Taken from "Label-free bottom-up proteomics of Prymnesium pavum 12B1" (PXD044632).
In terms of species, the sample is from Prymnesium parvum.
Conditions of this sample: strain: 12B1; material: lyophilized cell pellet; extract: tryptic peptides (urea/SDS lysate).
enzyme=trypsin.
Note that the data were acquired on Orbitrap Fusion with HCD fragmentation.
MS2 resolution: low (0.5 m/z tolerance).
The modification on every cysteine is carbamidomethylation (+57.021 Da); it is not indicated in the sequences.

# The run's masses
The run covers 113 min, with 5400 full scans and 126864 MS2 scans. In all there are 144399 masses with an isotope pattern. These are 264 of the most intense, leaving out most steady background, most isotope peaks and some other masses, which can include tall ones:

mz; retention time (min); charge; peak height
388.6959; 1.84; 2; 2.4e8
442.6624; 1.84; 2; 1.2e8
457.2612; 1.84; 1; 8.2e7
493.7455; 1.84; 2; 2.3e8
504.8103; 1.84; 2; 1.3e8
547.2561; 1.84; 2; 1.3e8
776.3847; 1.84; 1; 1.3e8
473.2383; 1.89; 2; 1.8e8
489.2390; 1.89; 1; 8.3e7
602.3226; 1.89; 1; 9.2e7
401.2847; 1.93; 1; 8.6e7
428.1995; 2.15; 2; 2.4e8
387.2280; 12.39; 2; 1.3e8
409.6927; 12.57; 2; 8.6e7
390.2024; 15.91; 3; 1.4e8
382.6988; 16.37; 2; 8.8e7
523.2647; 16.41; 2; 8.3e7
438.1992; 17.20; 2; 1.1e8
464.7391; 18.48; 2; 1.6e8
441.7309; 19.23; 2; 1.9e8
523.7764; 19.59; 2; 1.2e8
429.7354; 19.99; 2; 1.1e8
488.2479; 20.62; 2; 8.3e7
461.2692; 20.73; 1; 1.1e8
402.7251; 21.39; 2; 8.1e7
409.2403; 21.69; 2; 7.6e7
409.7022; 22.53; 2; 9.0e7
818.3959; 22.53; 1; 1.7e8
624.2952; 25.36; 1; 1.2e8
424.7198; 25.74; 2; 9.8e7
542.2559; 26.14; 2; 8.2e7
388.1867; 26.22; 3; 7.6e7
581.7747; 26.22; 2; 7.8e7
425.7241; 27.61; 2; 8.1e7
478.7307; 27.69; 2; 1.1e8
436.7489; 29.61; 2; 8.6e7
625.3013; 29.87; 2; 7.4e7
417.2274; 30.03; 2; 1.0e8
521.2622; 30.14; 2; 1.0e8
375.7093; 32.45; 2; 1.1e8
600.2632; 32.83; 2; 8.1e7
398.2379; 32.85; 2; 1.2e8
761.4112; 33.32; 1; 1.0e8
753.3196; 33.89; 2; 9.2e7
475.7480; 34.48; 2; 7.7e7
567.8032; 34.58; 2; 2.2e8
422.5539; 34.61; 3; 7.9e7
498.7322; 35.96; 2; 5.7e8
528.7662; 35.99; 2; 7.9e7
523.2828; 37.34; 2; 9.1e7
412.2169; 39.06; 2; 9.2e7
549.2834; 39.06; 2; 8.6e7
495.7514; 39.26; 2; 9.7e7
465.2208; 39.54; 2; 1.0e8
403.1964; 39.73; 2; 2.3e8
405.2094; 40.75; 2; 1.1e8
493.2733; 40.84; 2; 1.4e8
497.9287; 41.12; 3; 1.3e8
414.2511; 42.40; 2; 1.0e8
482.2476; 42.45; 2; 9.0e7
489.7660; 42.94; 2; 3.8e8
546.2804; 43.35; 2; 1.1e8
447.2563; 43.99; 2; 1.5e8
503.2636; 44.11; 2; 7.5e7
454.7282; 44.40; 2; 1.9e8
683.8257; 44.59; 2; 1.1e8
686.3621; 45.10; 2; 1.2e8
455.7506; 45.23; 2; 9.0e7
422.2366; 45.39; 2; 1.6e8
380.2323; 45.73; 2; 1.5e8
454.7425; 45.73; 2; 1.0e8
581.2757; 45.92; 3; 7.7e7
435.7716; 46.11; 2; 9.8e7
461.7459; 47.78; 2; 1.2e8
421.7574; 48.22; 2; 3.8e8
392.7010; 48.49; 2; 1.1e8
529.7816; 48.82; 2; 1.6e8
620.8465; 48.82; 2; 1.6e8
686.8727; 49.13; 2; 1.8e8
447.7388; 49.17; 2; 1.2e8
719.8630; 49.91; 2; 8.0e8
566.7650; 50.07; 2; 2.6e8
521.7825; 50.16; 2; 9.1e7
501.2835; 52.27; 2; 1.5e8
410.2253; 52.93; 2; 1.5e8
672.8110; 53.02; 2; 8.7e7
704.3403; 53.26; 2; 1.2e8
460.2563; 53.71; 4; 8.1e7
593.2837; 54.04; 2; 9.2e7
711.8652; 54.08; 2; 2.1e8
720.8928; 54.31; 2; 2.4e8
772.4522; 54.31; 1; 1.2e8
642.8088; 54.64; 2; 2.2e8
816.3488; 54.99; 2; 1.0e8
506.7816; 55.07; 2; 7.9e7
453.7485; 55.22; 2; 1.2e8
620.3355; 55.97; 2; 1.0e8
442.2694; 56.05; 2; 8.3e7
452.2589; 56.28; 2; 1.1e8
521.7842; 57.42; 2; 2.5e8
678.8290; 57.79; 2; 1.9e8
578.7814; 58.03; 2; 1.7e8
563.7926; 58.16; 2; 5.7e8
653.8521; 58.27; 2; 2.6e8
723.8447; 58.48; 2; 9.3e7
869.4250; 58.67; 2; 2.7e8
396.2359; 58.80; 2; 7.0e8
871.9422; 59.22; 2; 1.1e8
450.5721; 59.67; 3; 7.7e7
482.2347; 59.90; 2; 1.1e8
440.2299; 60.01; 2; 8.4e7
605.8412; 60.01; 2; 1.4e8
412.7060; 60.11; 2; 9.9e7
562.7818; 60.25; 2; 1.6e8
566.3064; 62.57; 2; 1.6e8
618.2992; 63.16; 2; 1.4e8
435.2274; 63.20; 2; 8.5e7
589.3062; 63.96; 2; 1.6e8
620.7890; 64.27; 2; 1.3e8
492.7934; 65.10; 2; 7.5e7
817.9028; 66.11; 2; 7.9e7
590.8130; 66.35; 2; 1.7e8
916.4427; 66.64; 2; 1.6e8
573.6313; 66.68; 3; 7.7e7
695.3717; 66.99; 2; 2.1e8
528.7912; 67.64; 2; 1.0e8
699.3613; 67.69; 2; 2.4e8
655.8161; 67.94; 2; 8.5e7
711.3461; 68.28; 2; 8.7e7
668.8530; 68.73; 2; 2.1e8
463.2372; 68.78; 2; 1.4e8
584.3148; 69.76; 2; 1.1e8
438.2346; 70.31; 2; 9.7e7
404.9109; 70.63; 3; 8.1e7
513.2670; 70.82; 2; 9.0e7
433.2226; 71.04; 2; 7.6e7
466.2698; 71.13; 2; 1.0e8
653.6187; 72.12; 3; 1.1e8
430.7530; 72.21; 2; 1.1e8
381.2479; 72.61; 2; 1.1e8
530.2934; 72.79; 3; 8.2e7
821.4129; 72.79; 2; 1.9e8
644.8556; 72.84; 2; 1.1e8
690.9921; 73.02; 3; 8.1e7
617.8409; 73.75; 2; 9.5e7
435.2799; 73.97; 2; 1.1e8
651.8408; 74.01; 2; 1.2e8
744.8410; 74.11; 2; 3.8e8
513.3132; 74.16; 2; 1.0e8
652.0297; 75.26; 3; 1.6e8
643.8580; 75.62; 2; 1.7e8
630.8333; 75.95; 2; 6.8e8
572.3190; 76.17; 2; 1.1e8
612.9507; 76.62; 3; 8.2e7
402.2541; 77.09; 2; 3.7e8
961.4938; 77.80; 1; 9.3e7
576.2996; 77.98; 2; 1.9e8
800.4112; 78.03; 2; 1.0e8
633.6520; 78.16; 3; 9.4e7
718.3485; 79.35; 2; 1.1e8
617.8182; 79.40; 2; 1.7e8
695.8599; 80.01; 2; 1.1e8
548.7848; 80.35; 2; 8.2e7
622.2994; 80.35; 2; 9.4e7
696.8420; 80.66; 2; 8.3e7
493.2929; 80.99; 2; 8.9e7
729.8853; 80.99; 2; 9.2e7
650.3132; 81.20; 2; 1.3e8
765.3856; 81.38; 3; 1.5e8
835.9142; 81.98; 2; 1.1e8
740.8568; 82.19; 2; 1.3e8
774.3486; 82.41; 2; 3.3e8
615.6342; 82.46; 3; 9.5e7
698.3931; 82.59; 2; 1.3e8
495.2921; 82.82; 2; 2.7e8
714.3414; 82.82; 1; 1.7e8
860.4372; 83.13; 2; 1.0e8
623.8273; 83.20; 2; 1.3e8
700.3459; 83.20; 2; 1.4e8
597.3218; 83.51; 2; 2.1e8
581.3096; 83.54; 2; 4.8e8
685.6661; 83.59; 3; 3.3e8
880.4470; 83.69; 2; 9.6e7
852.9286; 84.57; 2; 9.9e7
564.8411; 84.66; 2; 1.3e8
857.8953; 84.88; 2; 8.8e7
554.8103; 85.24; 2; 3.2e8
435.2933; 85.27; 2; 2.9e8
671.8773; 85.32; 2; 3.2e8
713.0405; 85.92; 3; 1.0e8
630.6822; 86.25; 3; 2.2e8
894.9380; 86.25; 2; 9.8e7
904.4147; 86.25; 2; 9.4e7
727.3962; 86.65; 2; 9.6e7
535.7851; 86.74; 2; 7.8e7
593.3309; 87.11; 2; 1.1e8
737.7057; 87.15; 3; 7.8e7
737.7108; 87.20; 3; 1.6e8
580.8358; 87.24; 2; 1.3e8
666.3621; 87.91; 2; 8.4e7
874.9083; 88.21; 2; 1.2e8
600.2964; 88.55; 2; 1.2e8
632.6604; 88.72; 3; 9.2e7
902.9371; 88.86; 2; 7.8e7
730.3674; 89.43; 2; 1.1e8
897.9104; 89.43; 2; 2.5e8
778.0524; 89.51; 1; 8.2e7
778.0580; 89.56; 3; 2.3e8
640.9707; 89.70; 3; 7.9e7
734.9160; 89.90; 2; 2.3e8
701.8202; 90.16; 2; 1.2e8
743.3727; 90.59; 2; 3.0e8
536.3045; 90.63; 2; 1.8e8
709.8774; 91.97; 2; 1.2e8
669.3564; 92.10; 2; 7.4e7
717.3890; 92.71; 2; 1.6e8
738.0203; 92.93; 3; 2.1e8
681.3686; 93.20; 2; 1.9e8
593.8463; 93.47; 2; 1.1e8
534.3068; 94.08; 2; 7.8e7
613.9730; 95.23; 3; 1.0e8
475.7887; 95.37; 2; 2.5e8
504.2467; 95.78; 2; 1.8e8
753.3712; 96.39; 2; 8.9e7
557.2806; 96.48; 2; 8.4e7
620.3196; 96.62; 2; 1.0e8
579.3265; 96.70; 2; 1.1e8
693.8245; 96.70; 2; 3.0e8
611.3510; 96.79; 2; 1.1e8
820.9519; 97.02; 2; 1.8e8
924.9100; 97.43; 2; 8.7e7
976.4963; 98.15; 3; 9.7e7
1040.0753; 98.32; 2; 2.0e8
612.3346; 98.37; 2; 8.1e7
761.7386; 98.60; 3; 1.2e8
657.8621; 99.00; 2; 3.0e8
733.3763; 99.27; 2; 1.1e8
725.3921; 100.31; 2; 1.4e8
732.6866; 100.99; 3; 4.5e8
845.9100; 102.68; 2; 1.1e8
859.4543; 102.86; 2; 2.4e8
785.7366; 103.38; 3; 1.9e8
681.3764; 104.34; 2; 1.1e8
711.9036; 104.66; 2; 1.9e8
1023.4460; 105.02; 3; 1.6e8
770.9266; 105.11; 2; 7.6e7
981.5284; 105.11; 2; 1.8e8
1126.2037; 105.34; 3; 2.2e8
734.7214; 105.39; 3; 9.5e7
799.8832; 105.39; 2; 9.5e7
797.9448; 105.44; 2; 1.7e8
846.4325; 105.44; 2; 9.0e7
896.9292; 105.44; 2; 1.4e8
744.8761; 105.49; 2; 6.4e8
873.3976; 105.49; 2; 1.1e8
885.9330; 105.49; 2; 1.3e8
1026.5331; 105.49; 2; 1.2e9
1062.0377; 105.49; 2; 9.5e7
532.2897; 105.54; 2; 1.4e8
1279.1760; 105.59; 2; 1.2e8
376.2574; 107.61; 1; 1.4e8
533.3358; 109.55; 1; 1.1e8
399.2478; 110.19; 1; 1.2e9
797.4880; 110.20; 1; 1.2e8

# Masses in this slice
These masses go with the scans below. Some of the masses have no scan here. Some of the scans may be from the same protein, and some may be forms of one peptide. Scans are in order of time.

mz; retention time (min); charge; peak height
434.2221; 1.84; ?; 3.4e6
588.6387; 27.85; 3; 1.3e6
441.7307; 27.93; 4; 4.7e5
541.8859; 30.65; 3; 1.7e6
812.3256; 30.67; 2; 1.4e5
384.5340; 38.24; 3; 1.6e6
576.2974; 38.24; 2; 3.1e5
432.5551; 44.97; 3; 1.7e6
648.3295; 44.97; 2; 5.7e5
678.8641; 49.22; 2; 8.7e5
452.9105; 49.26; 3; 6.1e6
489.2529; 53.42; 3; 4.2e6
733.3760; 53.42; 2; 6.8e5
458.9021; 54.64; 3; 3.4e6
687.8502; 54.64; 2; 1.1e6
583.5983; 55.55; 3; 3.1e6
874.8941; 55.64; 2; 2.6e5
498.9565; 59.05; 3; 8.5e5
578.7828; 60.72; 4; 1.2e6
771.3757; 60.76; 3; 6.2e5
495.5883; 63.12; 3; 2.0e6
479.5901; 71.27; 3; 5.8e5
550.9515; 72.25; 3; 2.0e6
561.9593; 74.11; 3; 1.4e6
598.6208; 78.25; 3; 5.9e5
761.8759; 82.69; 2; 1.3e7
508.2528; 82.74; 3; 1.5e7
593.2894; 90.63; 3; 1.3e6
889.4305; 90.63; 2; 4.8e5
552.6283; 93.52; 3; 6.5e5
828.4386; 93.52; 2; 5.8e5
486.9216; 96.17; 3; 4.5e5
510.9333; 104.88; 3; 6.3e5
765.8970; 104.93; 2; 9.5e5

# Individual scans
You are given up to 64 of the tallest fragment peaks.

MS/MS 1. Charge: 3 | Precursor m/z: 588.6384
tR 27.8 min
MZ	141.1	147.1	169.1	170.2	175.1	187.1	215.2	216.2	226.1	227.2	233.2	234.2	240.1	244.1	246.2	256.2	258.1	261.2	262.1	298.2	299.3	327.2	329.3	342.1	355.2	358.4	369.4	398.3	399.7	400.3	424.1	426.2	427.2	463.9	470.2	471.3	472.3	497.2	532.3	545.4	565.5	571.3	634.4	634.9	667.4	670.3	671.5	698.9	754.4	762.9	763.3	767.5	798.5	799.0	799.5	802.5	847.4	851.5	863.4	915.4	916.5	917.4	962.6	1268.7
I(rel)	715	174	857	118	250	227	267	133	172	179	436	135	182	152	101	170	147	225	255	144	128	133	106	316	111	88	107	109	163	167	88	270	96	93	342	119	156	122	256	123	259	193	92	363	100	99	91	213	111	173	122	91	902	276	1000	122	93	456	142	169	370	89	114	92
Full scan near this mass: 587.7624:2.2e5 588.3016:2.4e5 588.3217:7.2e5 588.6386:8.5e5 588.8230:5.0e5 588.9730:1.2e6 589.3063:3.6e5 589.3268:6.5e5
Possible identities:
* APAEGAPEDKPAVRPMK (95%)
Ion assignments:
y1 147.1
y7 798.5
y8^2 463.9
y11^2 634.4
y13^2 698.9
y14^2 762.9
b2 169.1
b3 240.1
b5 426.2
b6 497.2
b11^2 532.3
y2-NH3 261.2
a2 141.1
a5 398.3
b5+i 427.2

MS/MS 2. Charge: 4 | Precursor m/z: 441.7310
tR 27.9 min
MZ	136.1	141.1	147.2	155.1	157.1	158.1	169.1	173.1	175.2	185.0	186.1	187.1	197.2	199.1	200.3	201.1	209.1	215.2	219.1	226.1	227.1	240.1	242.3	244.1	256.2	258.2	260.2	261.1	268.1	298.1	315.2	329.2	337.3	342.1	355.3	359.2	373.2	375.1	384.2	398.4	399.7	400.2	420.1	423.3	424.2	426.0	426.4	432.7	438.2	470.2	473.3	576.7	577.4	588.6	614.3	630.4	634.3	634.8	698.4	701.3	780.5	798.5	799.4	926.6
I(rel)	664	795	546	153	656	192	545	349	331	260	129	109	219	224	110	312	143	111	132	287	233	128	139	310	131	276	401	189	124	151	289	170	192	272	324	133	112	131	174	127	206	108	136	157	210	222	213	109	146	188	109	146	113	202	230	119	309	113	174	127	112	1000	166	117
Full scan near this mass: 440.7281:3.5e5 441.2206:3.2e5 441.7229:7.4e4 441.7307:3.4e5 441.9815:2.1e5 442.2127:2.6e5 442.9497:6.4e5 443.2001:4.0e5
Same neutral mass as scan 1, in a different charge state and at about the same time. Shared peaks include that scan's b2, b3, y1, y7, y11^2 and y13^2.
Possible identities:
* APAEGAPEDKPAVRPMK (99%)
Ion assignments:
y1 147.2
y5 630.4
y7 798.5
y8 926.6
y11^2 634.3
y13^2 698.4
b2 169.1
b3 240.1
y2-H2O 260.2
y7-H2O 780.5
a2 141.1
y7+i 799.4

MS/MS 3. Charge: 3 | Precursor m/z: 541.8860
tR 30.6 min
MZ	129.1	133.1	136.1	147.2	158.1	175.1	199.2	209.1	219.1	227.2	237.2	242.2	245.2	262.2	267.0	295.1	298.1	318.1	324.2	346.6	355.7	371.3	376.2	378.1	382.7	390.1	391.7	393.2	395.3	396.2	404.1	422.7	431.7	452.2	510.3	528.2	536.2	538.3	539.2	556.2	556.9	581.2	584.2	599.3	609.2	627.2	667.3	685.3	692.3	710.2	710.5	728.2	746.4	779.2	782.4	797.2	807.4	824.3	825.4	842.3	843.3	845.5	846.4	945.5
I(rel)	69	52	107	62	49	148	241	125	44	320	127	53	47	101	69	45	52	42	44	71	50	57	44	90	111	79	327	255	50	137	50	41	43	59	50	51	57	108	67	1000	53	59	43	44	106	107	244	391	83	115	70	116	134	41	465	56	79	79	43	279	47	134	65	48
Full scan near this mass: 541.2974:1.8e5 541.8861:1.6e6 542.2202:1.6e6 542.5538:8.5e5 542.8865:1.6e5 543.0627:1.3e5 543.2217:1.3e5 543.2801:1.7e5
Possible identities:
* EEHCATNPEYMSR (99%)
Ion assignments:
y1 175.1
y2 262.2
y3 393.2
y5 685.3
y6 782.4
y6^2 391.7
b3 396.2
b5 627.2
b6 728.2
b7 842.3
y2-NH3 245.2
y3-NH3 376.2
y5-H2O 667.3
y6-H2O^2 382.7
b3-H2O 378.1
b5-H2O 609.2
a4 528.2
a5 599.3
y4-H2O or b4-H2O 538.3
y4 or b4 556.2
Y immonium 136.1
b7+i 843.3

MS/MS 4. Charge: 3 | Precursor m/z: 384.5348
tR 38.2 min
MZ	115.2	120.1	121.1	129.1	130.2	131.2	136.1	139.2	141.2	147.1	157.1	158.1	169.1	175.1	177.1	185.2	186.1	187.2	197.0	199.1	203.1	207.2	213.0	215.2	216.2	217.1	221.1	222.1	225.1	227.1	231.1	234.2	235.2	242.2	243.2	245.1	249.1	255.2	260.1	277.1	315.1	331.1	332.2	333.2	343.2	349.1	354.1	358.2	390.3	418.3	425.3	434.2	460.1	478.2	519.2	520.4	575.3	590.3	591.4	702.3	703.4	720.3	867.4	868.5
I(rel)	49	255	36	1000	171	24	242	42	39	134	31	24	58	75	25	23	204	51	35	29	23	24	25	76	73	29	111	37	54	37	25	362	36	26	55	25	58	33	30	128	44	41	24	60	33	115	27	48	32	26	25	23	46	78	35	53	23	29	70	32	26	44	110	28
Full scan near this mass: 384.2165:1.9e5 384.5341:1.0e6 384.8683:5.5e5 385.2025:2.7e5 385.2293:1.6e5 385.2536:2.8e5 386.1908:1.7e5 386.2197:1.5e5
Possible identities:
* VGKFELEDSK (99%)
Ion assignments:
y1 147.1
y2 234.2
y3 349.1
y4 478.2
y5 591.4
y6 720.3
y7 867.4
y7^2 434.2
b2 157.1
a2 or y1-H2O 129.1
F immonium 120.1
y7+i 868.5

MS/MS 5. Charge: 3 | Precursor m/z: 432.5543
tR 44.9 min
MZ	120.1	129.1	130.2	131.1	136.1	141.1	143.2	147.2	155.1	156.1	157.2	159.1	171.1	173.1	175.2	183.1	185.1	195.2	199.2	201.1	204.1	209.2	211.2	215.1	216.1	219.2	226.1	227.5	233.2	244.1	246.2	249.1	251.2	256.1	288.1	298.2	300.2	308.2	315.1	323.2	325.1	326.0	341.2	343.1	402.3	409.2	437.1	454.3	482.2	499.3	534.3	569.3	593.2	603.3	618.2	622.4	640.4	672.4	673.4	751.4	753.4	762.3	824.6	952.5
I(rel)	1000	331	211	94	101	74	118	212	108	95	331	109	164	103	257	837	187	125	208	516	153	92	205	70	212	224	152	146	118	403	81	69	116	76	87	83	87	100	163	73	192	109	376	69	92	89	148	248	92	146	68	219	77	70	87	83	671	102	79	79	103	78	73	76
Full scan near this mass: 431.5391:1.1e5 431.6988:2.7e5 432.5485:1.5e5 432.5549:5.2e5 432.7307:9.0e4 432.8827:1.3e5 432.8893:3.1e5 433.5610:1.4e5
Possible identities:
* EVNEAIADLHGK (99%)
Ion assignments:
y1 147.2
y2 204.1
y3 341.2
y3^2 171.1
y4 454.3
y5 569.3
y6 640.4
y7 753.4
y8 824.6
y10^2 534.3
b3 343.1
y1-H2O 129.1
y3-H2O 323.2
b2-H2O 211.2
b3-H2O 325.1
a2 201.1

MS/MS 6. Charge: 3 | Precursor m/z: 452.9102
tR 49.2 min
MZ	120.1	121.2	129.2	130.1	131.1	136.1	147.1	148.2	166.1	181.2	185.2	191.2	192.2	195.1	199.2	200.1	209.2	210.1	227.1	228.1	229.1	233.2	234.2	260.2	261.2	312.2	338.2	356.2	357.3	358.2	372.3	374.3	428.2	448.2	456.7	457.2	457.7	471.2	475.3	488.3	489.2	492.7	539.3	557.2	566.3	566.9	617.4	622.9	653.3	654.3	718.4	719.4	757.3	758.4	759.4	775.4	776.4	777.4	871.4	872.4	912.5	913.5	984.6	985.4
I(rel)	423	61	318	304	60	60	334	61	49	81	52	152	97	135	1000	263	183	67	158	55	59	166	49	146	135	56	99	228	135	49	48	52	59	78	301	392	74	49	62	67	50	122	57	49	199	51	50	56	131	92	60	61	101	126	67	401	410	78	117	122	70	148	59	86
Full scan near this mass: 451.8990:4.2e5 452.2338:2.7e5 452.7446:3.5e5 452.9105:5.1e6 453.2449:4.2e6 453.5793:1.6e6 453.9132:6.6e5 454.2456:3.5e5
Possible identities:
* LIFAHGTENNLK (99%)
Ion assignments:
y1 147.1
y2 260.2
y4 488.3
y5 617.4
y6 718.4
y7 775.4
y8 912.5
y8^2 457.2
b2 227.1
y1-H2O 129.2
y7-NH3 758.4
b2-H2O 209.2
a2 199.2
b3-H2O or y3-H2O 356.2
y9^2 or b9^2 492.7
F immonium 120.1
y7-NH3+i 759.4

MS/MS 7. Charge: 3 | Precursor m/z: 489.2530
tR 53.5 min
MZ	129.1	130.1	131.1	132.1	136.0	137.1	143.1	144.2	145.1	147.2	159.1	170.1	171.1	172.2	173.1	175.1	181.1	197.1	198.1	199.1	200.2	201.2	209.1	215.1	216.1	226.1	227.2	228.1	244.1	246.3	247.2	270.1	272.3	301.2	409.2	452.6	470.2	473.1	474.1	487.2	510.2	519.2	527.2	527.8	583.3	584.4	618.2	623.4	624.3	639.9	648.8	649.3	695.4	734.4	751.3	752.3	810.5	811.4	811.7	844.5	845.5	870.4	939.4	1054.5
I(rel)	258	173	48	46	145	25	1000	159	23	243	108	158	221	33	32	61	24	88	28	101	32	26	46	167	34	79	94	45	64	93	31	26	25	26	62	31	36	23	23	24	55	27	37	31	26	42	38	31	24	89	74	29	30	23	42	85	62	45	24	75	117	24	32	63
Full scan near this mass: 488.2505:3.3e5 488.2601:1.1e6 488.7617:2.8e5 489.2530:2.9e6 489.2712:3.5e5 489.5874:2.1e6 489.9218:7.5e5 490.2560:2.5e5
Possible identities:
* GLELDKDNATYVK (99%)
Ion assignments:
y1 147.2
y2 246.3
y3 409.2
y6 695.4
y7 810.5
y9^2 527.2
b2 171.1
y1-H2O 129.1
a2 143.1
a3 272.3
Y immonium 136.0

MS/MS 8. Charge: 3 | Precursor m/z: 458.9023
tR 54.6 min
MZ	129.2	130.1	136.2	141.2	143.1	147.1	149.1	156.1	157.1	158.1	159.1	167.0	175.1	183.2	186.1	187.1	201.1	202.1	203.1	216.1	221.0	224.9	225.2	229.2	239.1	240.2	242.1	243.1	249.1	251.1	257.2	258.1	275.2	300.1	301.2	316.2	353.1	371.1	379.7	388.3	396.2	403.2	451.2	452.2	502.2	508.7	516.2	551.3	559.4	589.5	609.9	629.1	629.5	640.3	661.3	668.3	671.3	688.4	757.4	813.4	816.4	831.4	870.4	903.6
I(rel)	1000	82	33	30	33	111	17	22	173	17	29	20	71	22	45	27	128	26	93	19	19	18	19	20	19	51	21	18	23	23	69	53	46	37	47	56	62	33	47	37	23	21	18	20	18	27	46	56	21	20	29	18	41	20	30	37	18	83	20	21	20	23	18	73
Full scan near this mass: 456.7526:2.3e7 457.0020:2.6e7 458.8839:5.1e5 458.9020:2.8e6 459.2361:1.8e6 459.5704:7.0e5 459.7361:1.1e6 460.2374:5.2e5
Possible identities:
* GVSDLSQHYLQK (99%)
Ion assignments:
y1 147.1
y2 275.2
y3 388.3
y5 688.4
y6 816.4
y7 903.6
y7^2 452.2
y10^2 609.9
b2 157.1
b6 559.4
y2-H2O 257.2
a2 or y1-H2O 129.2
Y immonium 136.2

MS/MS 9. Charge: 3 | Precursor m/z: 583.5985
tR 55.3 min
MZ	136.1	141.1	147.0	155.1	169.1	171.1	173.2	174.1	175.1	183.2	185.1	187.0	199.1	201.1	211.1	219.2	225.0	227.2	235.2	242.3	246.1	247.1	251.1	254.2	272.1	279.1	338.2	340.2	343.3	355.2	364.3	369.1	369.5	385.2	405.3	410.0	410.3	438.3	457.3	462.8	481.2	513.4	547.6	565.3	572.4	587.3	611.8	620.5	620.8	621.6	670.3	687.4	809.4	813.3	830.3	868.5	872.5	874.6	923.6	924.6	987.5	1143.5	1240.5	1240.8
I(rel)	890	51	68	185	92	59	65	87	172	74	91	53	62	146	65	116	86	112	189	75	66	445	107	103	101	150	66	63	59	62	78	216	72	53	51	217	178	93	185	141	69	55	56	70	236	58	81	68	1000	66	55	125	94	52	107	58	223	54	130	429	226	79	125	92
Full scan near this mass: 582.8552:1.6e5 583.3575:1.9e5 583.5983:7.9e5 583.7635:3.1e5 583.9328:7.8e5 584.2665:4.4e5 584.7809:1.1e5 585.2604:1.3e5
Possible identities:
* MDYVPGVDGKDDGQPR (99%)
Ion assignments:
y1 175.1
y2 272.1
y4 457.3
y5 572.4
y6 687.4
y8 872.5
y9 987.5
y11 1143.5
y12 1240.5
y12^2 620.8
y15^2 809.4
b2 247.1
b3 410.0
y2-H2O 254.2
a2 219.2
a4 481.2
Y immonium 136.1

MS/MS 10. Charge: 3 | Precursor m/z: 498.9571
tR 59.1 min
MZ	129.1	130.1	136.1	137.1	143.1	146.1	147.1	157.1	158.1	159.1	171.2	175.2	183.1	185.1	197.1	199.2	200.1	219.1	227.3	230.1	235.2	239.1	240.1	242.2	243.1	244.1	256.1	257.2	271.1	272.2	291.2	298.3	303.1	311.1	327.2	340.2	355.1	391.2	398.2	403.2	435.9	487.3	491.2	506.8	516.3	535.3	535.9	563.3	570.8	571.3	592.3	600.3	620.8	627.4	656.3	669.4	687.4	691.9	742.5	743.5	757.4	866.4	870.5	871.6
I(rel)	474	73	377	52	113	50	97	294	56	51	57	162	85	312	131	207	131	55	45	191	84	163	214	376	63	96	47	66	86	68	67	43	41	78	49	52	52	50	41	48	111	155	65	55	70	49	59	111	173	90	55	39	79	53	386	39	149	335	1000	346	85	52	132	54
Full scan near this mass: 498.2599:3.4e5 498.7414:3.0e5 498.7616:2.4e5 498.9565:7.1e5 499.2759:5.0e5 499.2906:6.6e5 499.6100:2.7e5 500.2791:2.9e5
Possible identities:
* GALLAAQKPELVER (99%)
Ion assignments:
y1 175.2
y3 403.2
y4 516.3
y6 742.5
y7 870.5
y7^2 435.9
y9^2 535.3
y10^2 570.8
b2 129.1
b3 242.2
y1-H2O 157.1
y6+i 743.5
y7+i 871.6

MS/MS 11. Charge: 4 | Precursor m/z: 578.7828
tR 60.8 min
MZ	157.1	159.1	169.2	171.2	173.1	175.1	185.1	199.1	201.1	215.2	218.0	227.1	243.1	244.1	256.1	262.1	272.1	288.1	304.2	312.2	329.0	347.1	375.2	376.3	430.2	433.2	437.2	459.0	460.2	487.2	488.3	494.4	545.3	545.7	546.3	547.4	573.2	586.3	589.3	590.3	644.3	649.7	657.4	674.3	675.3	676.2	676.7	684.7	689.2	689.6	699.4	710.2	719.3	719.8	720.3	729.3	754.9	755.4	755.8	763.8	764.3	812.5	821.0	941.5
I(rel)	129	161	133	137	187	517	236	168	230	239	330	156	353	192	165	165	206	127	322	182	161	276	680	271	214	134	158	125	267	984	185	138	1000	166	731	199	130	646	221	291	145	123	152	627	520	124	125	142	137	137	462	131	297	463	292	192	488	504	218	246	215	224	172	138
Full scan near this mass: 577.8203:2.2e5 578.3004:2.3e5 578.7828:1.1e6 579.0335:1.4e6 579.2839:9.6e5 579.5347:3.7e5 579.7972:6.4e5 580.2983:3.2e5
Possible identities:
* SRPTTGDNSVHGSASALEGLAER (99%)
Ion assignments:
y1 175.1
y2 304.2
y3 375.2
y5 545.3
y6 674.3
b3^2 171.2
b5^2 272.1
b16^2 763.8
b2-NH3 227.1

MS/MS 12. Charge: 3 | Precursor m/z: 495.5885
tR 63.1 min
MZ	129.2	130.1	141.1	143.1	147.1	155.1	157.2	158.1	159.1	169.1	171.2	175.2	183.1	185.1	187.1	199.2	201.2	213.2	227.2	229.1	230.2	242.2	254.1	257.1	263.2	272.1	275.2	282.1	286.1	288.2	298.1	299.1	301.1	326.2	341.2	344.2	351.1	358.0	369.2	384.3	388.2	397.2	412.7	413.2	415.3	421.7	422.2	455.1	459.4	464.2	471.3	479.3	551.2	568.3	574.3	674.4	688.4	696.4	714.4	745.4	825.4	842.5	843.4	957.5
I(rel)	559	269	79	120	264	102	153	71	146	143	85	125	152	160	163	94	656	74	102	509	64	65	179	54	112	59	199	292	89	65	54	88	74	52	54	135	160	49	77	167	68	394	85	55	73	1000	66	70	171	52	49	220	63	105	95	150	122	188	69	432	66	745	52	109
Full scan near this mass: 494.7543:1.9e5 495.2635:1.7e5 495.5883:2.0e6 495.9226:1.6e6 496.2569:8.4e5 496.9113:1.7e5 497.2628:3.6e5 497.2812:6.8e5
Possible identities:
* EGLDLDPGNDALKK (99%)
Ion assignments:
y1 147.1
y2 275.2
y4 459.4
y5 574.3
y6 688.4
y7 745.4
y8 842.5
y8^2 421.7
y9 957.5
y9^2 479.3
b2 187.1
b4 415.3
y1-H2O 129.2
y2-H2O 257.1
y8-NH3 825.4
b2-H2O 169.1
b4-H2O 397.2
a2 159.1
a3 272.1
y8+i 843.4

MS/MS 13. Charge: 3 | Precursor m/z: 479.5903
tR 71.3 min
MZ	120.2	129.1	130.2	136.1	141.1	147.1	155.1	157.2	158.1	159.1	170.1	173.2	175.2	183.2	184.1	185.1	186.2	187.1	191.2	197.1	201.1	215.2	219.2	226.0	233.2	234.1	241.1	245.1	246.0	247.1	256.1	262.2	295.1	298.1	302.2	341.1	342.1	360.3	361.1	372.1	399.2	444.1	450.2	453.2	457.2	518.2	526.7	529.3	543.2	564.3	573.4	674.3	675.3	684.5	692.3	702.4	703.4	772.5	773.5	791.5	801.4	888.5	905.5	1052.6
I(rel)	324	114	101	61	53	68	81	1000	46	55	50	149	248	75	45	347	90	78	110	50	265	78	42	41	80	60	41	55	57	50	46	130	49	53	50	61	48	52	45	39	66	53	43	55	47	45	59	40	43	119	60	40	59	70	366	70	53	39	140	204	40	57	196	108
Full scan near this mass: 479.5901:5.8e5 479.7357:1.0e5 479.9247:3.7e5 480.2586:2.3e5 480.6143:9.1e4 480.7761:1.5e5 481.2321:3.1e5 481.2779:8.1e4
Possible identities:
* AIEAFNVQNFKR (99%)
Ion assignments:
y1 175.2
y4 564.3
y5 692.3
y6 791.5
y7 905.5
y7^2 453.2
y8 1052.6
y8^2 526.7
b2 185.1
y7-NH3 888.5
a2 or y1-H2O 157.2
F immonium 120.2

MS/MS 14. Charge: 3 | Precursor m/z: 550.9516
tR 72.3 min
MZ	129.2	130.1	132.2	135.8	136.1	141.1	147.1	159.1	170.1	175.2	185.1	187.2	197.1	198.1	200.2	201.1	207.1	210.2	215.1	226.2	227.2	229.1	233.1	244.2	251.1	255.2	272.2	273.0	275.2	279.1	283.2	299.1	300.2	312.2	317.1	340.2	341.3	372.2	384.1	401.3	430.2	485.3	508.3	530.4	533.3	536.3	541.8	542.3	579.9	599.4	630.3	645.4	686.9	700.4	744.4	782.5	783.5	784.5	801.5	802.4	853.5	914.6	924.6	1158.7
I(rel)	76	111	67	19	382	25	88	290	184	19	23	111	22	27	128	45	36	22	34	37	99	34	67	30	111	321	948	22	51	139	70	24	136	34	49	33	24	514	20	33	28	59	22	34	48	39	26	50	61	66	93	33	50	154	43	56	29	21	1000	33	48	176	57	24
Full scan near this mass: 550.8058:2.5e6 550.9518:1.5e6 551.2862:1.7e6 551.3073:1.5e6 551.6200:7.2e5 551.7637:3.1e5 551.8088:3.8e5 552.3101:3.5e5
Possible identities:
* YDLTSFAAHDALAKK (99%)
Ion assignments:
y1 147.1
y2 275.2
y5 530.4
y6 645.4
y7 782.5
y8 853.5
y9 924.6
y10^2 536.3
y11 1158.7
y11^2 579.9
y12^2 630.3
y13^2 686.9
b2 279.1
y1-NH3 130.1
a2 251.1
Y immonium 136.1
y7+i 783.5

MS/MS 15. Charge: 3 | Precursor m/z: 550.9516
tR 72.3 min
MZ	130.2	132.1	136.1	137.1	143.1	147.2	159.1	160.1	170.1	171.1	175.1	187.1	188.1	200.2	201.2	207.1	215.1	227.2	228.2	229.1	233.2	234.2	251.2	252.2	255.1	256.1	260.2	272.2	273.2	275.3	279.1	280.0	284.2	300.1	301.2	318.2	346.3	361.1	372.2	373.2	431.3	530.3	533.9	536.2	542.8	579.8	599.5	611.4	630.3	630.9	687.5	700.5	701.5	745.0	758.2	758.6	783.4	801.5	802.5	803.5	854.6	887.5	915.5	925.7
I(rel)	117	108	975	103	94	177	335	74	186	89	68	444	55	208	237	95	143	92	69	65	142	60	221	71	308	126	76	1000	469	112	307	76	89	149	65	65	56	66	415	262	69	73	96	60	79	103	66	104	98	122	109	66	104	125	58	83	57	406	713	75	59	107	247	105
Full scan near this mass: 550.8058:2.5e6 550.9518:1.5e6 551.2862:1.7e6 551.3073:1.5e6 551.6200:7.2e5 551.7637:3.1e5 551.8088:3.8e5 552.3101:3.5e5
Same precursor as scan 14 and at about the same time. Recurring here: that scan's b2, y1, y2, y5, y10^2, y11^2 and y12^2.
Possible identities:
* YDLTSFAAHDALAKK (99%)
Ion assignments:
y1 147.2
y2 275.3
y3 346.3
y5 530.3
y10^2 536.2
y11^2 579.8
y12^2 630.3
b2 279.1
y1-NH3 130.2
a2 251.2
Y immonium 136.1

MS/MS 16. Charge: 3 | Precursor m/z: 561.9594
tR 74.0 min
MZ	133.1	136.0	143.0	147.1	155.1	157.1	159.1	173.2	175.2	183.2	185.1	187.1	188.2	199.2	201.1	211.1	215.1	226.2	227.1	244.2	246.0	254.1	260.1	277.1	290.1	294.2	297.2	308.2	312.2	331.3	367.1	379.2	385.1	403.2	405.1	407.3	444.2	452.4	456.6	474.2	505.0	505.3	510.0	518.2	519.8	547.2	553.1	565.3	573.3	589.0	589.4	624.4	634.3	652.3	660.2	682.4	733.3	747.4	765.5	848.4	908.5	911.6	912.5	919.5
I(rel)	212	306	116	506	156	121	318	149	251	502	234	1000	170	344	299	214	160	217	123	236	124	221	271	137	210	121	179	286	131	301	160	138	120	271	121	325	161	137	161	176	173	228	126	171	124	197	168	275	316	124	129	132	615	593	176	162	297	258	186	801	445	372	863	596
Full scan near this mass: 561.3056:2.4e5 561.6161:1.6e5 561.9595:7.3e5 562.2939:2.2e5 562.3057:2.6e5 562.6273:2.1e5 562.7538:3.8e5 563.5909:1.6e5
Possible identities:
* LGHVSASLADCELAIK (99%)
Ion assignments:
y1 147.1
y2 260.1
y3 331.3
y4 444.2
y5 573.3
y6 733.3
y7 848.4
y8 919.5
b3 308.2
b4 407.3
b6 565.3
b7 652.3
b8 765.5
b7-H2O 634.3
b8-H2O 747.4
a4 379.2
b11-H2O^2 or b6-H2O 547.2

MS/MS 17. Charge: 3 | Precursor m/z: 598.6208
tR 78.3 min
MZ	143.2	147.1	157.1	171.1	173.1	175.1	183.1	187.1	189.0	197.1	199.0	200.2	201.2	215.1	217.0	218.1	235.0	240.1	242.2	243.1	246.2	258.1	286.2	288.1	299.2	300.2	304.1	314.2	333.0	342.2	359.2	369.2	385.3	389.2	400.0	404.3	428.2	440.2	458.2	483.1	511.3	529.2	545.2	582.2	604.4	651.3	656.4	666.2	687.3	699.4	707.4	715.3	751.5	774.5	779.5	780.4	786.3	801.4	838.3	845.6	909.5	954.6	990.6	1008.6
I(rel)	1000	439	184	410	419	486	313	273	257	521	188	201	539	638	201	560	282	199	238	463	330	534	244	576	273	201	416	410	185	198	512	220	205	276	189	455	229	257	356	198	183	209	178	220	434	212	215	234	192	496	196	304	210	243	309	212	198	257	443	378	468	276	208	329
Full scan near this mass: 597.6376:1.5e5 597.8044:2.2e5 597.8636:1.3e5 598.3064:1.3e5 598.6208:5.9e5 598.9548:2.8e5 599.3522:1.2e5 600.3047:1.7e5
Possible identities:
* AAVSEAADAVASM(ox)TVADAK (99%)
Ion assignments:
y1 147.1
y2 218.1
y3 333.0
y4 404.3
y6 604.4
y7 751.5
y8 838.3
y9 909.5
y10 1008.6
b2 143.2
b3 242.2
b5 458.2
b6 529.2
b8 715.3
b9 786.3
y2-H2O 200.2
b5-H2O 440.2
b6-H2O 511.3

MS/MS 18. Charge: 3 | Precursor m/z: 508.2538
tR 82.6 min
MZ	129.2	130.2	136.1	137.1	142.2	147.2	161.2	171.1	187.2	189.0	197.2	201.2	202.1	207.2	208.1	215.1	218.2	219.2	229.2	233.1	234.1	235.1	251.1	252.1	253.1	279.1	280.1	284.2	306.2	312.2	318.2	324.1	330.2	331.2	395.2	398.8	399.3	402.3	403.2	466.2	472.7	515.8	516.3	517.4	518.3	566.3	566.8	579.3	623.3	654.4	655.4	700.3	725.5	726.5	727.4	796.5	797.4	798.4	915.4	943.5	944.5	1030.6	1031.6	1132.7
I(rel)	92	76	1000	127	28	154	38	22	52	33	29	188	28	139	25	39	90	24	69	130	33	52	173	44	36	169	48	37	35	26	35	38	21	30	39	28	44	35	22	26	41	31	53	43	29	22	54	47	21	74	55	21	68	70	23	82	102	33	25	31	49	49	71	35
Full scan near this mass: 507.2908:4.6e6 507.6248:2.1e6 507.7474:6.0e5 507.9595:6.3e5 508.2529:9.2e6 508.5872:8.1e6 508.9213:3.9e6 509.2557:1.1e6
Compared with scan 14, this peptide measures about 128.09 Da lighter. Recurring here: that scan's b2 and y1. Shifted by that mass: scan 14's y5 to 402.3 (y4 here), y7 to 654.4 (y6 here), y8 to 725.5 (y7 here), y9 to 796.5 (y8 here), y11 to 1030.6 (y10 here).
Possible identities:
* YDLTSFAAHDALAK (99%)
Ion assignments:
y1 147.2
y2 218.2
y3 331.2
y4 402.3
y6 654.4
y7 725.5
y8 796.5
y8^2 398.8
y9 943.5
y10 1030.6
y10^2 515.8
y11^2 566.3
b2 279.1
y1-H2O 129.2
y2-NH3 201.2
a2 251.1
Y immonium 136.1

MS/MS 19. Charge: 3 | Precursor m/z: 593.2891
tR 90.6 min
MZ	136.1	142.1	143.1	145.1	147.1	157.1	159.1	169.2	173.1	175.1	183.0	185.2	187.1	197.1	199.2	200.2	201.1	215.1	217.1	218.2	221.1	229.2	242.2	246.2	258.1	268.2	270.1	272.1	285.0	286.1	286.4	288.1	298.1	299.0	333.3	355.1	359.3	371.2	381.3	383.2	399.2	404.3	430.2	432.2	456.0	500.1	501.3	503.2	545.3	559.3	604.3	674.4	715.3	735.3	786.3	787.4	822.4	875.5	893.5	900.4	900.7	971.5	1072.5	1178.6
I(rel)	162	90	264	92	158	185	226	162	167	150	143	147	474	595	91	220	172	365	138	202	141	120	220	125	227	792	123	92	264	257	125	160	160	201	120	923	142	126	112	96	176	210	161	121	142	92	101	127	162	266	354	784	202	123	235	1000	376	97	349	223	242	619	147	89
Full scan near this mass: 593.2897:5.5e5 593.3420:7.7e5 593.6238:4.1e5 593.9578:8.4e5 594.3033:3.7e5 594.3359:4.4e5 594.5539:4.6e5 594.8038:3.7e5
Compared with scan 17, this peptide measures about 16.00 Da lighter. Shared peaks include scan 17's b3, b8, b9, y1, y2, y3, y4 and y6. Shifted by that mass: scan 17's y7 to 735.3, y8 to 822.4, y9 to 893.5.
Possible identities:
* AAVSEAADAVASMTVADAK (99%)
Ion assignments:
y1 147.1
y2 218.2
y3 333.3
y4 404.3
y5 503.2
y6 604.3
y7 735.3
y8 822.4
y9 893.5
y12 1178.6
b2 143.1
b3 242.2
b8 715.3
b9 786.3
y2-H2O 200.2
y9-H2O 875.5
a6 501.3

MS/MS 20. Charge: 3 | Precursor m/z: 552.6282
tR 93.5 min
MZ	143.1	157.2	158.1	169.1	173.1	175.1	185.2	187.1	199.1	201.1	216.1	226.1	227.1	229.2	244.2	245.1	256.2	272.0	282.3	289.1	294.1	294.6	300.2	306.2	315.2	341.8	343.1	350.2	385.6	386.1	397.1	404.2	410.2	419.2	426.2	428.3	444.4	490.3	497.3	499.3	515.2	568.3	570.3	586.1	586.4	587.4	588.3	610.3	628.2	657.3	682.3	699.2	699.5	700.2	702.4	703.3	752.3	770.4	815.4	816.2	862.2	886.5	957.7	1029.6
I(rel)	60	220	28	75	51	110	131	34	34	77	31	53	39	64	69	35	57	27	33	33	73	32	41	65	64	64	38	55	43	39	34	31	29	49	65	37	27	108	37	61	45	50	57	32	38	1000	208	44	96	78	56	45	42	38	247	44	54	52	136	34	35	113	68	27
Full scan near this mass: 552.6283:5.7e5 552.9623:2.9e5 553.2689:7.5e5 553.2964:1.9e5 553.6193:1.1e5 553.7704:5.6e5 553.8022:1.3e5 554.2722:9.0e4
Possible identities:
* LAATAAEAAALDPALMR (99%)
Ion assignments:
y1 175.1
y2 306.2
y3 419.2
y4 490.3
y5 587.4
y6 702.4
y7 815.4
y8 886.5
y9 957.7
b2 185.2
b3 256.2
b5 428.3
b6 499.3
b7 628.2
b8 699.5
b8^2 350.2
b9 770.4
y2-NH3 289.1
a2 or y1-H2O 157.2
y5+i 588.3
y6+i 703.3

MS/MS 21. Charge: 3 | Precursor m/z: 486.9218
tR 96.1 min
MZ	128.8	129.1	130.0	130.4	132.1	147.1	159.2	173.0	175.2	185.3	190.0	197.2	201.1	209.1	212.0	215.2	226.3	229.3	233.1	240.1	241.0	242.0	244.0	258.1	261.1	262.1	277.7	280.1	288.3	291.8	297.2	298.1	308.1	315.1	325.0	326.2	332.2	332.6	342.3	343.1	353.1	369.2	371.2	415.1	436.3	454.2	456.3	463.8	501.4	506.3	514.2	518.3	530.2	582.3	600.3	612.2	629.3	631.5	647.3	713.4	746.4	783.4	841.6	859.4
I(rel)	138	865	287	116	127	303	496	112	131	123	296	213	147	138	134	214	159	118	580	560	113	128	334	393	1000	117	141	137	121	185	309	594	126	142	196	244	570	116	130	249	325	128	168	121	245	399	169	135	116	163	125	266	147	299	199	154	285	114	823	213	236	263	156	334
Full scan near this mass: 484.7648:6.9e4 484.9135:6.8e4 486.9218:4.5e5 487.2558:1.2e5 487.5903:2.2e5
Possible identities:
* EQLTQLVEWANK (99%)
Ion assignments:
y1 147.1
y2 261.1
y3 332.2
y4 518.3
y5 647.3
y6 746.4
y7 859.4
b2 258.1
b3 371.2
b5 600.3
b6 713.4
y1-H2O 129.1
y3-NH3 315.1
y5-H2O 629.3
b2-H2O 240.1
b4-H2O 454.2
b5-H2O 582.3
a3 343.1
W immonium 159.2

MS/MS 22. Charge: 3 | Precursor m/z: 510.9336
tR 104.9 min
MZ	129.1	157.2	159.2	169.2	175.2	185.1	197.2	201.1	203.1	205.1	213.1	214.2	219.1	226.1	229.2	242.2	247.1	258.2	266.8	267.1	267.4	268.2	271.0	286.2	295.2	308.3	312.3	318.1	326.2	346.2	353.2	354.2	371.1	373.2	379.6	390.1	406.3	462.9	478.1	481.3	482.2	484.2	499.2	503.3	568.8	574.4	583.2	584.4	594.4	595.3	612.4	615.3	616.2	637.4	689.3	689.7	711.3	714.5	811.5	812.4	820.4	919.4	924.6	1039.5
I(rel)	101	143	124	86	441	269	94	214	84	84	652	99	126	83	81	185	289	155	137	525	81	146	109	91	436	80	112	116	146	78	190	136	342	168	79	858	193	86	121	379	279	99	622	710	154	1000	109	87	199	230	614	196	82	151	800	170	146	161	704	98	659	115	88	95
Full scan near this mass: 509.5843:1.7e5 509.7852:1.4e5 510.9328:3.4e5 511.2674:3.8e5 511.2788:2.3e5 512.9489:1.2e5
Possible identities:
* QELQLVMDAISQR (99%)
Ion assignments:
y1 175.2
y3 390.1
y4 503.3
y5 574.4
y6 689.3
y7 820.4
y8 919.4
y11^2 637.4
b2 258.2
b3 371.1
b4 499.2
b5 612.4
b6 711.3
b11^2 615.3
y2-NH3 286.2
y3-NH3 373.2
b3-H2O 353.2
b4-H2O 481.3
b5-NH3 595.3

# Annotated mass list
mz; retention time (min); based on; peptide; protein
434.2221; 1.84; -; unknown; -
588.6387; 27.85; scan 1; APAEGAPEDKPAVRPMK; ADP,ATP carrier protein (A0AB34JJH5)
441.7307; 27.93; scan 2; APAEGAPEDKPAVRPMK; ADP,ATP carrier protein (A0AB34JJH5)
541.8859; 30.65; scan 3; EEHCATNPEYMSR; ShKT domain-containing protein (A0AB34IT45)
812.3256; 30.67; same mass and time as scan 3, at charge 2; EEHCATNPEYMSR; ShKT domain-containing protein (A0AB34IT45)
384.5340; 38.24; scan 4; VGKFELEDSK; Protein kinase domain-containing protein (A0AB34IL67)
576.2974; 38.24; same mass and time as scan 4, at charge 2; VGKFELEDSK; Protein kinase domain-containing protein (A0AB34IL67)
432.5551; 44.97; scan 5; EVNEAIADLHGK; Enoyl reductase (ER) domain-containing protein (A0AB34KB08)
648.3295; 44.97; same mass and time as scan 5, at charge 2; EVNEAIADLHGK; Enoyl reductase (ER) domain-containing protein (A0AB34KB08)
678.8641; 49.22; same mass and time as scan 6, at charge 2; LIFAHGTENNLK; NAD-dependent epimerase/dehydratase domain-containing protein (A0AB34J9V3)
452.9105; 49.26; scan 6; LIFAHGTENNLK; NAD-dependent epimerase/dehydratase domain-containing protein (A0AB34J9V3)
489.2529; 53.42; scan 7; GLELDKDNATYVK; Uncharacterized protein (A0AB34J5M3)
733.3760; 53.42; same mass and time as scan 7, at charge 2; GLELDKDNATYVK; Uncharacterized protein (A0AB34J5M3)
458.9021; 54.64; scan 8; GVSDLSQHYLQK; T-complex protein 1 subunit gamma (A0AB34IXD6)
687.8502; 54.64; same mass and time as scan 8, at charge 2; GVSDLSQHYLQK; T-complex protein 1 subunit gamma (A0AB34IXD6)
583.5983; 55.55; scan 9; MDYVPGVDGKDDGQPR; NAD-dependent epimerase/dehydratase domain-containing protein (A0AB34J9V3)
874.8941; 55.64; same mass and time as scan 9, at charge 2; MDYVPGVDGKDDGQPR; NAD-dependent epimerase/dehydratase domain-containing protein (A0AB34J9V3)
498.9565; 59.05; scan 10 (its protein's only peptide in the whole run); GALLAAQKPELVER; Uncharacterized protein (A0AB34ILD7) (rests on one peptide)
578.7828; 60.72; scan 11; SRPTTGDNSVHGSASALEGLAER; Uncharacterized protein (A0AB34J5M3)
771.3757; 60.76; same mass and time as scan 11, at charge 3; SRPTTGDNSVHGSASALEGLAER; Uncharacterized protein (A0AB34J5M3)
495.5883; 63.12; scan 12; EGLDLDPGNDALKK; Uncharacterized protein (A0AB34J5M3)
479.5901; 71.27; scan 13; AIEAFNVQNFKR; Uncharacterized protein (A0AB34J5M3)
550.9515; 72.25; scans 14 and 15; YDLTSFAAHDALAKK; Uncharacterized protein (A0AB34K0E6)
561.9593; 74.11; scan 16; LGHVSASLADCELAIK; Uncharacterized protein (A0AB34J706)
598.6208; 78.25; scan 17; AAVSEAADAVASM(ox)TVADAK; RRM domain-containing protein (A0AB34IIF3)
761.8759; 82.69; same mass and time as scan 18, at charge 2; YDLTSFAAHDALAK; Uncharacterized protein (A0AB34K0E6)
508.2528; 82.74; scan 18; YDLTSFAAHDALAK; Uncharacterized protein (A0AB34K0E6)
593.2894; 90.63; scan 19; AAVSEAADAVASMTVADAK; RRM domain-containing protein (A0AB34IIF3)
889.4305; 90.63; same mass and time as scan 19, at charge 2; AAVSEAADAVASMTVADAK; RRM domain-containing protein (A0AB34IIF3)
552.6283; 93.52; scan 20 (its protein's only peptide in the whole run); LAATAAEAAALDPALMR; Cytochrome b561 domain-containing protein (A0AB34IB31) (rests on one peptide)
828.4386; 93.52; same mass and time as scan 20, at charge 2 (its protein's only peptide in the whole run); LAATAAEAAALDPALMR; Cytochrome b561 domain-containing protein (A0AB34IB31) (rests on one peptide)
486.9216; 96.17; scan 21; EQLTQLVEWANK; Aminotransferase class I/classII large domain-containing protein (A0AB34JX97)
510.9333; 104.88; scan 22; QELQLVMDAISQR; Uncharacterized protein (A0AB34J5M3)
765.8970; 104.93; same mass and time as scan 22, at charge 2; QELQLVMDAISQR; Uncharacterized protein (A0AB34J5M3)

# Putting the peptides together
- Scans 6 and 9: 2 peptides of NAD-dependent epimerase/dehydratase domain-containing protein (AB1Y20_002882, A0AB34J9V3). These scans cover residues 179-190 and 204-219 of its 379 residues.
- Scans 7, 11, 12, 13 and 22: 5 peptides of Uncharacterized protein (AB1Y20_005325, A0AB34J5M3). These scans cover residues 133-155, 518-531, 644-656, 660-672 and 683-694 of its 919 residues.
- Scans 14, 15 and 18: 2 peptides of Uncharacterized protein (AB1Y20_009329, A0AB34K0E6). These scans cover residues 101-115 of its 202 residues.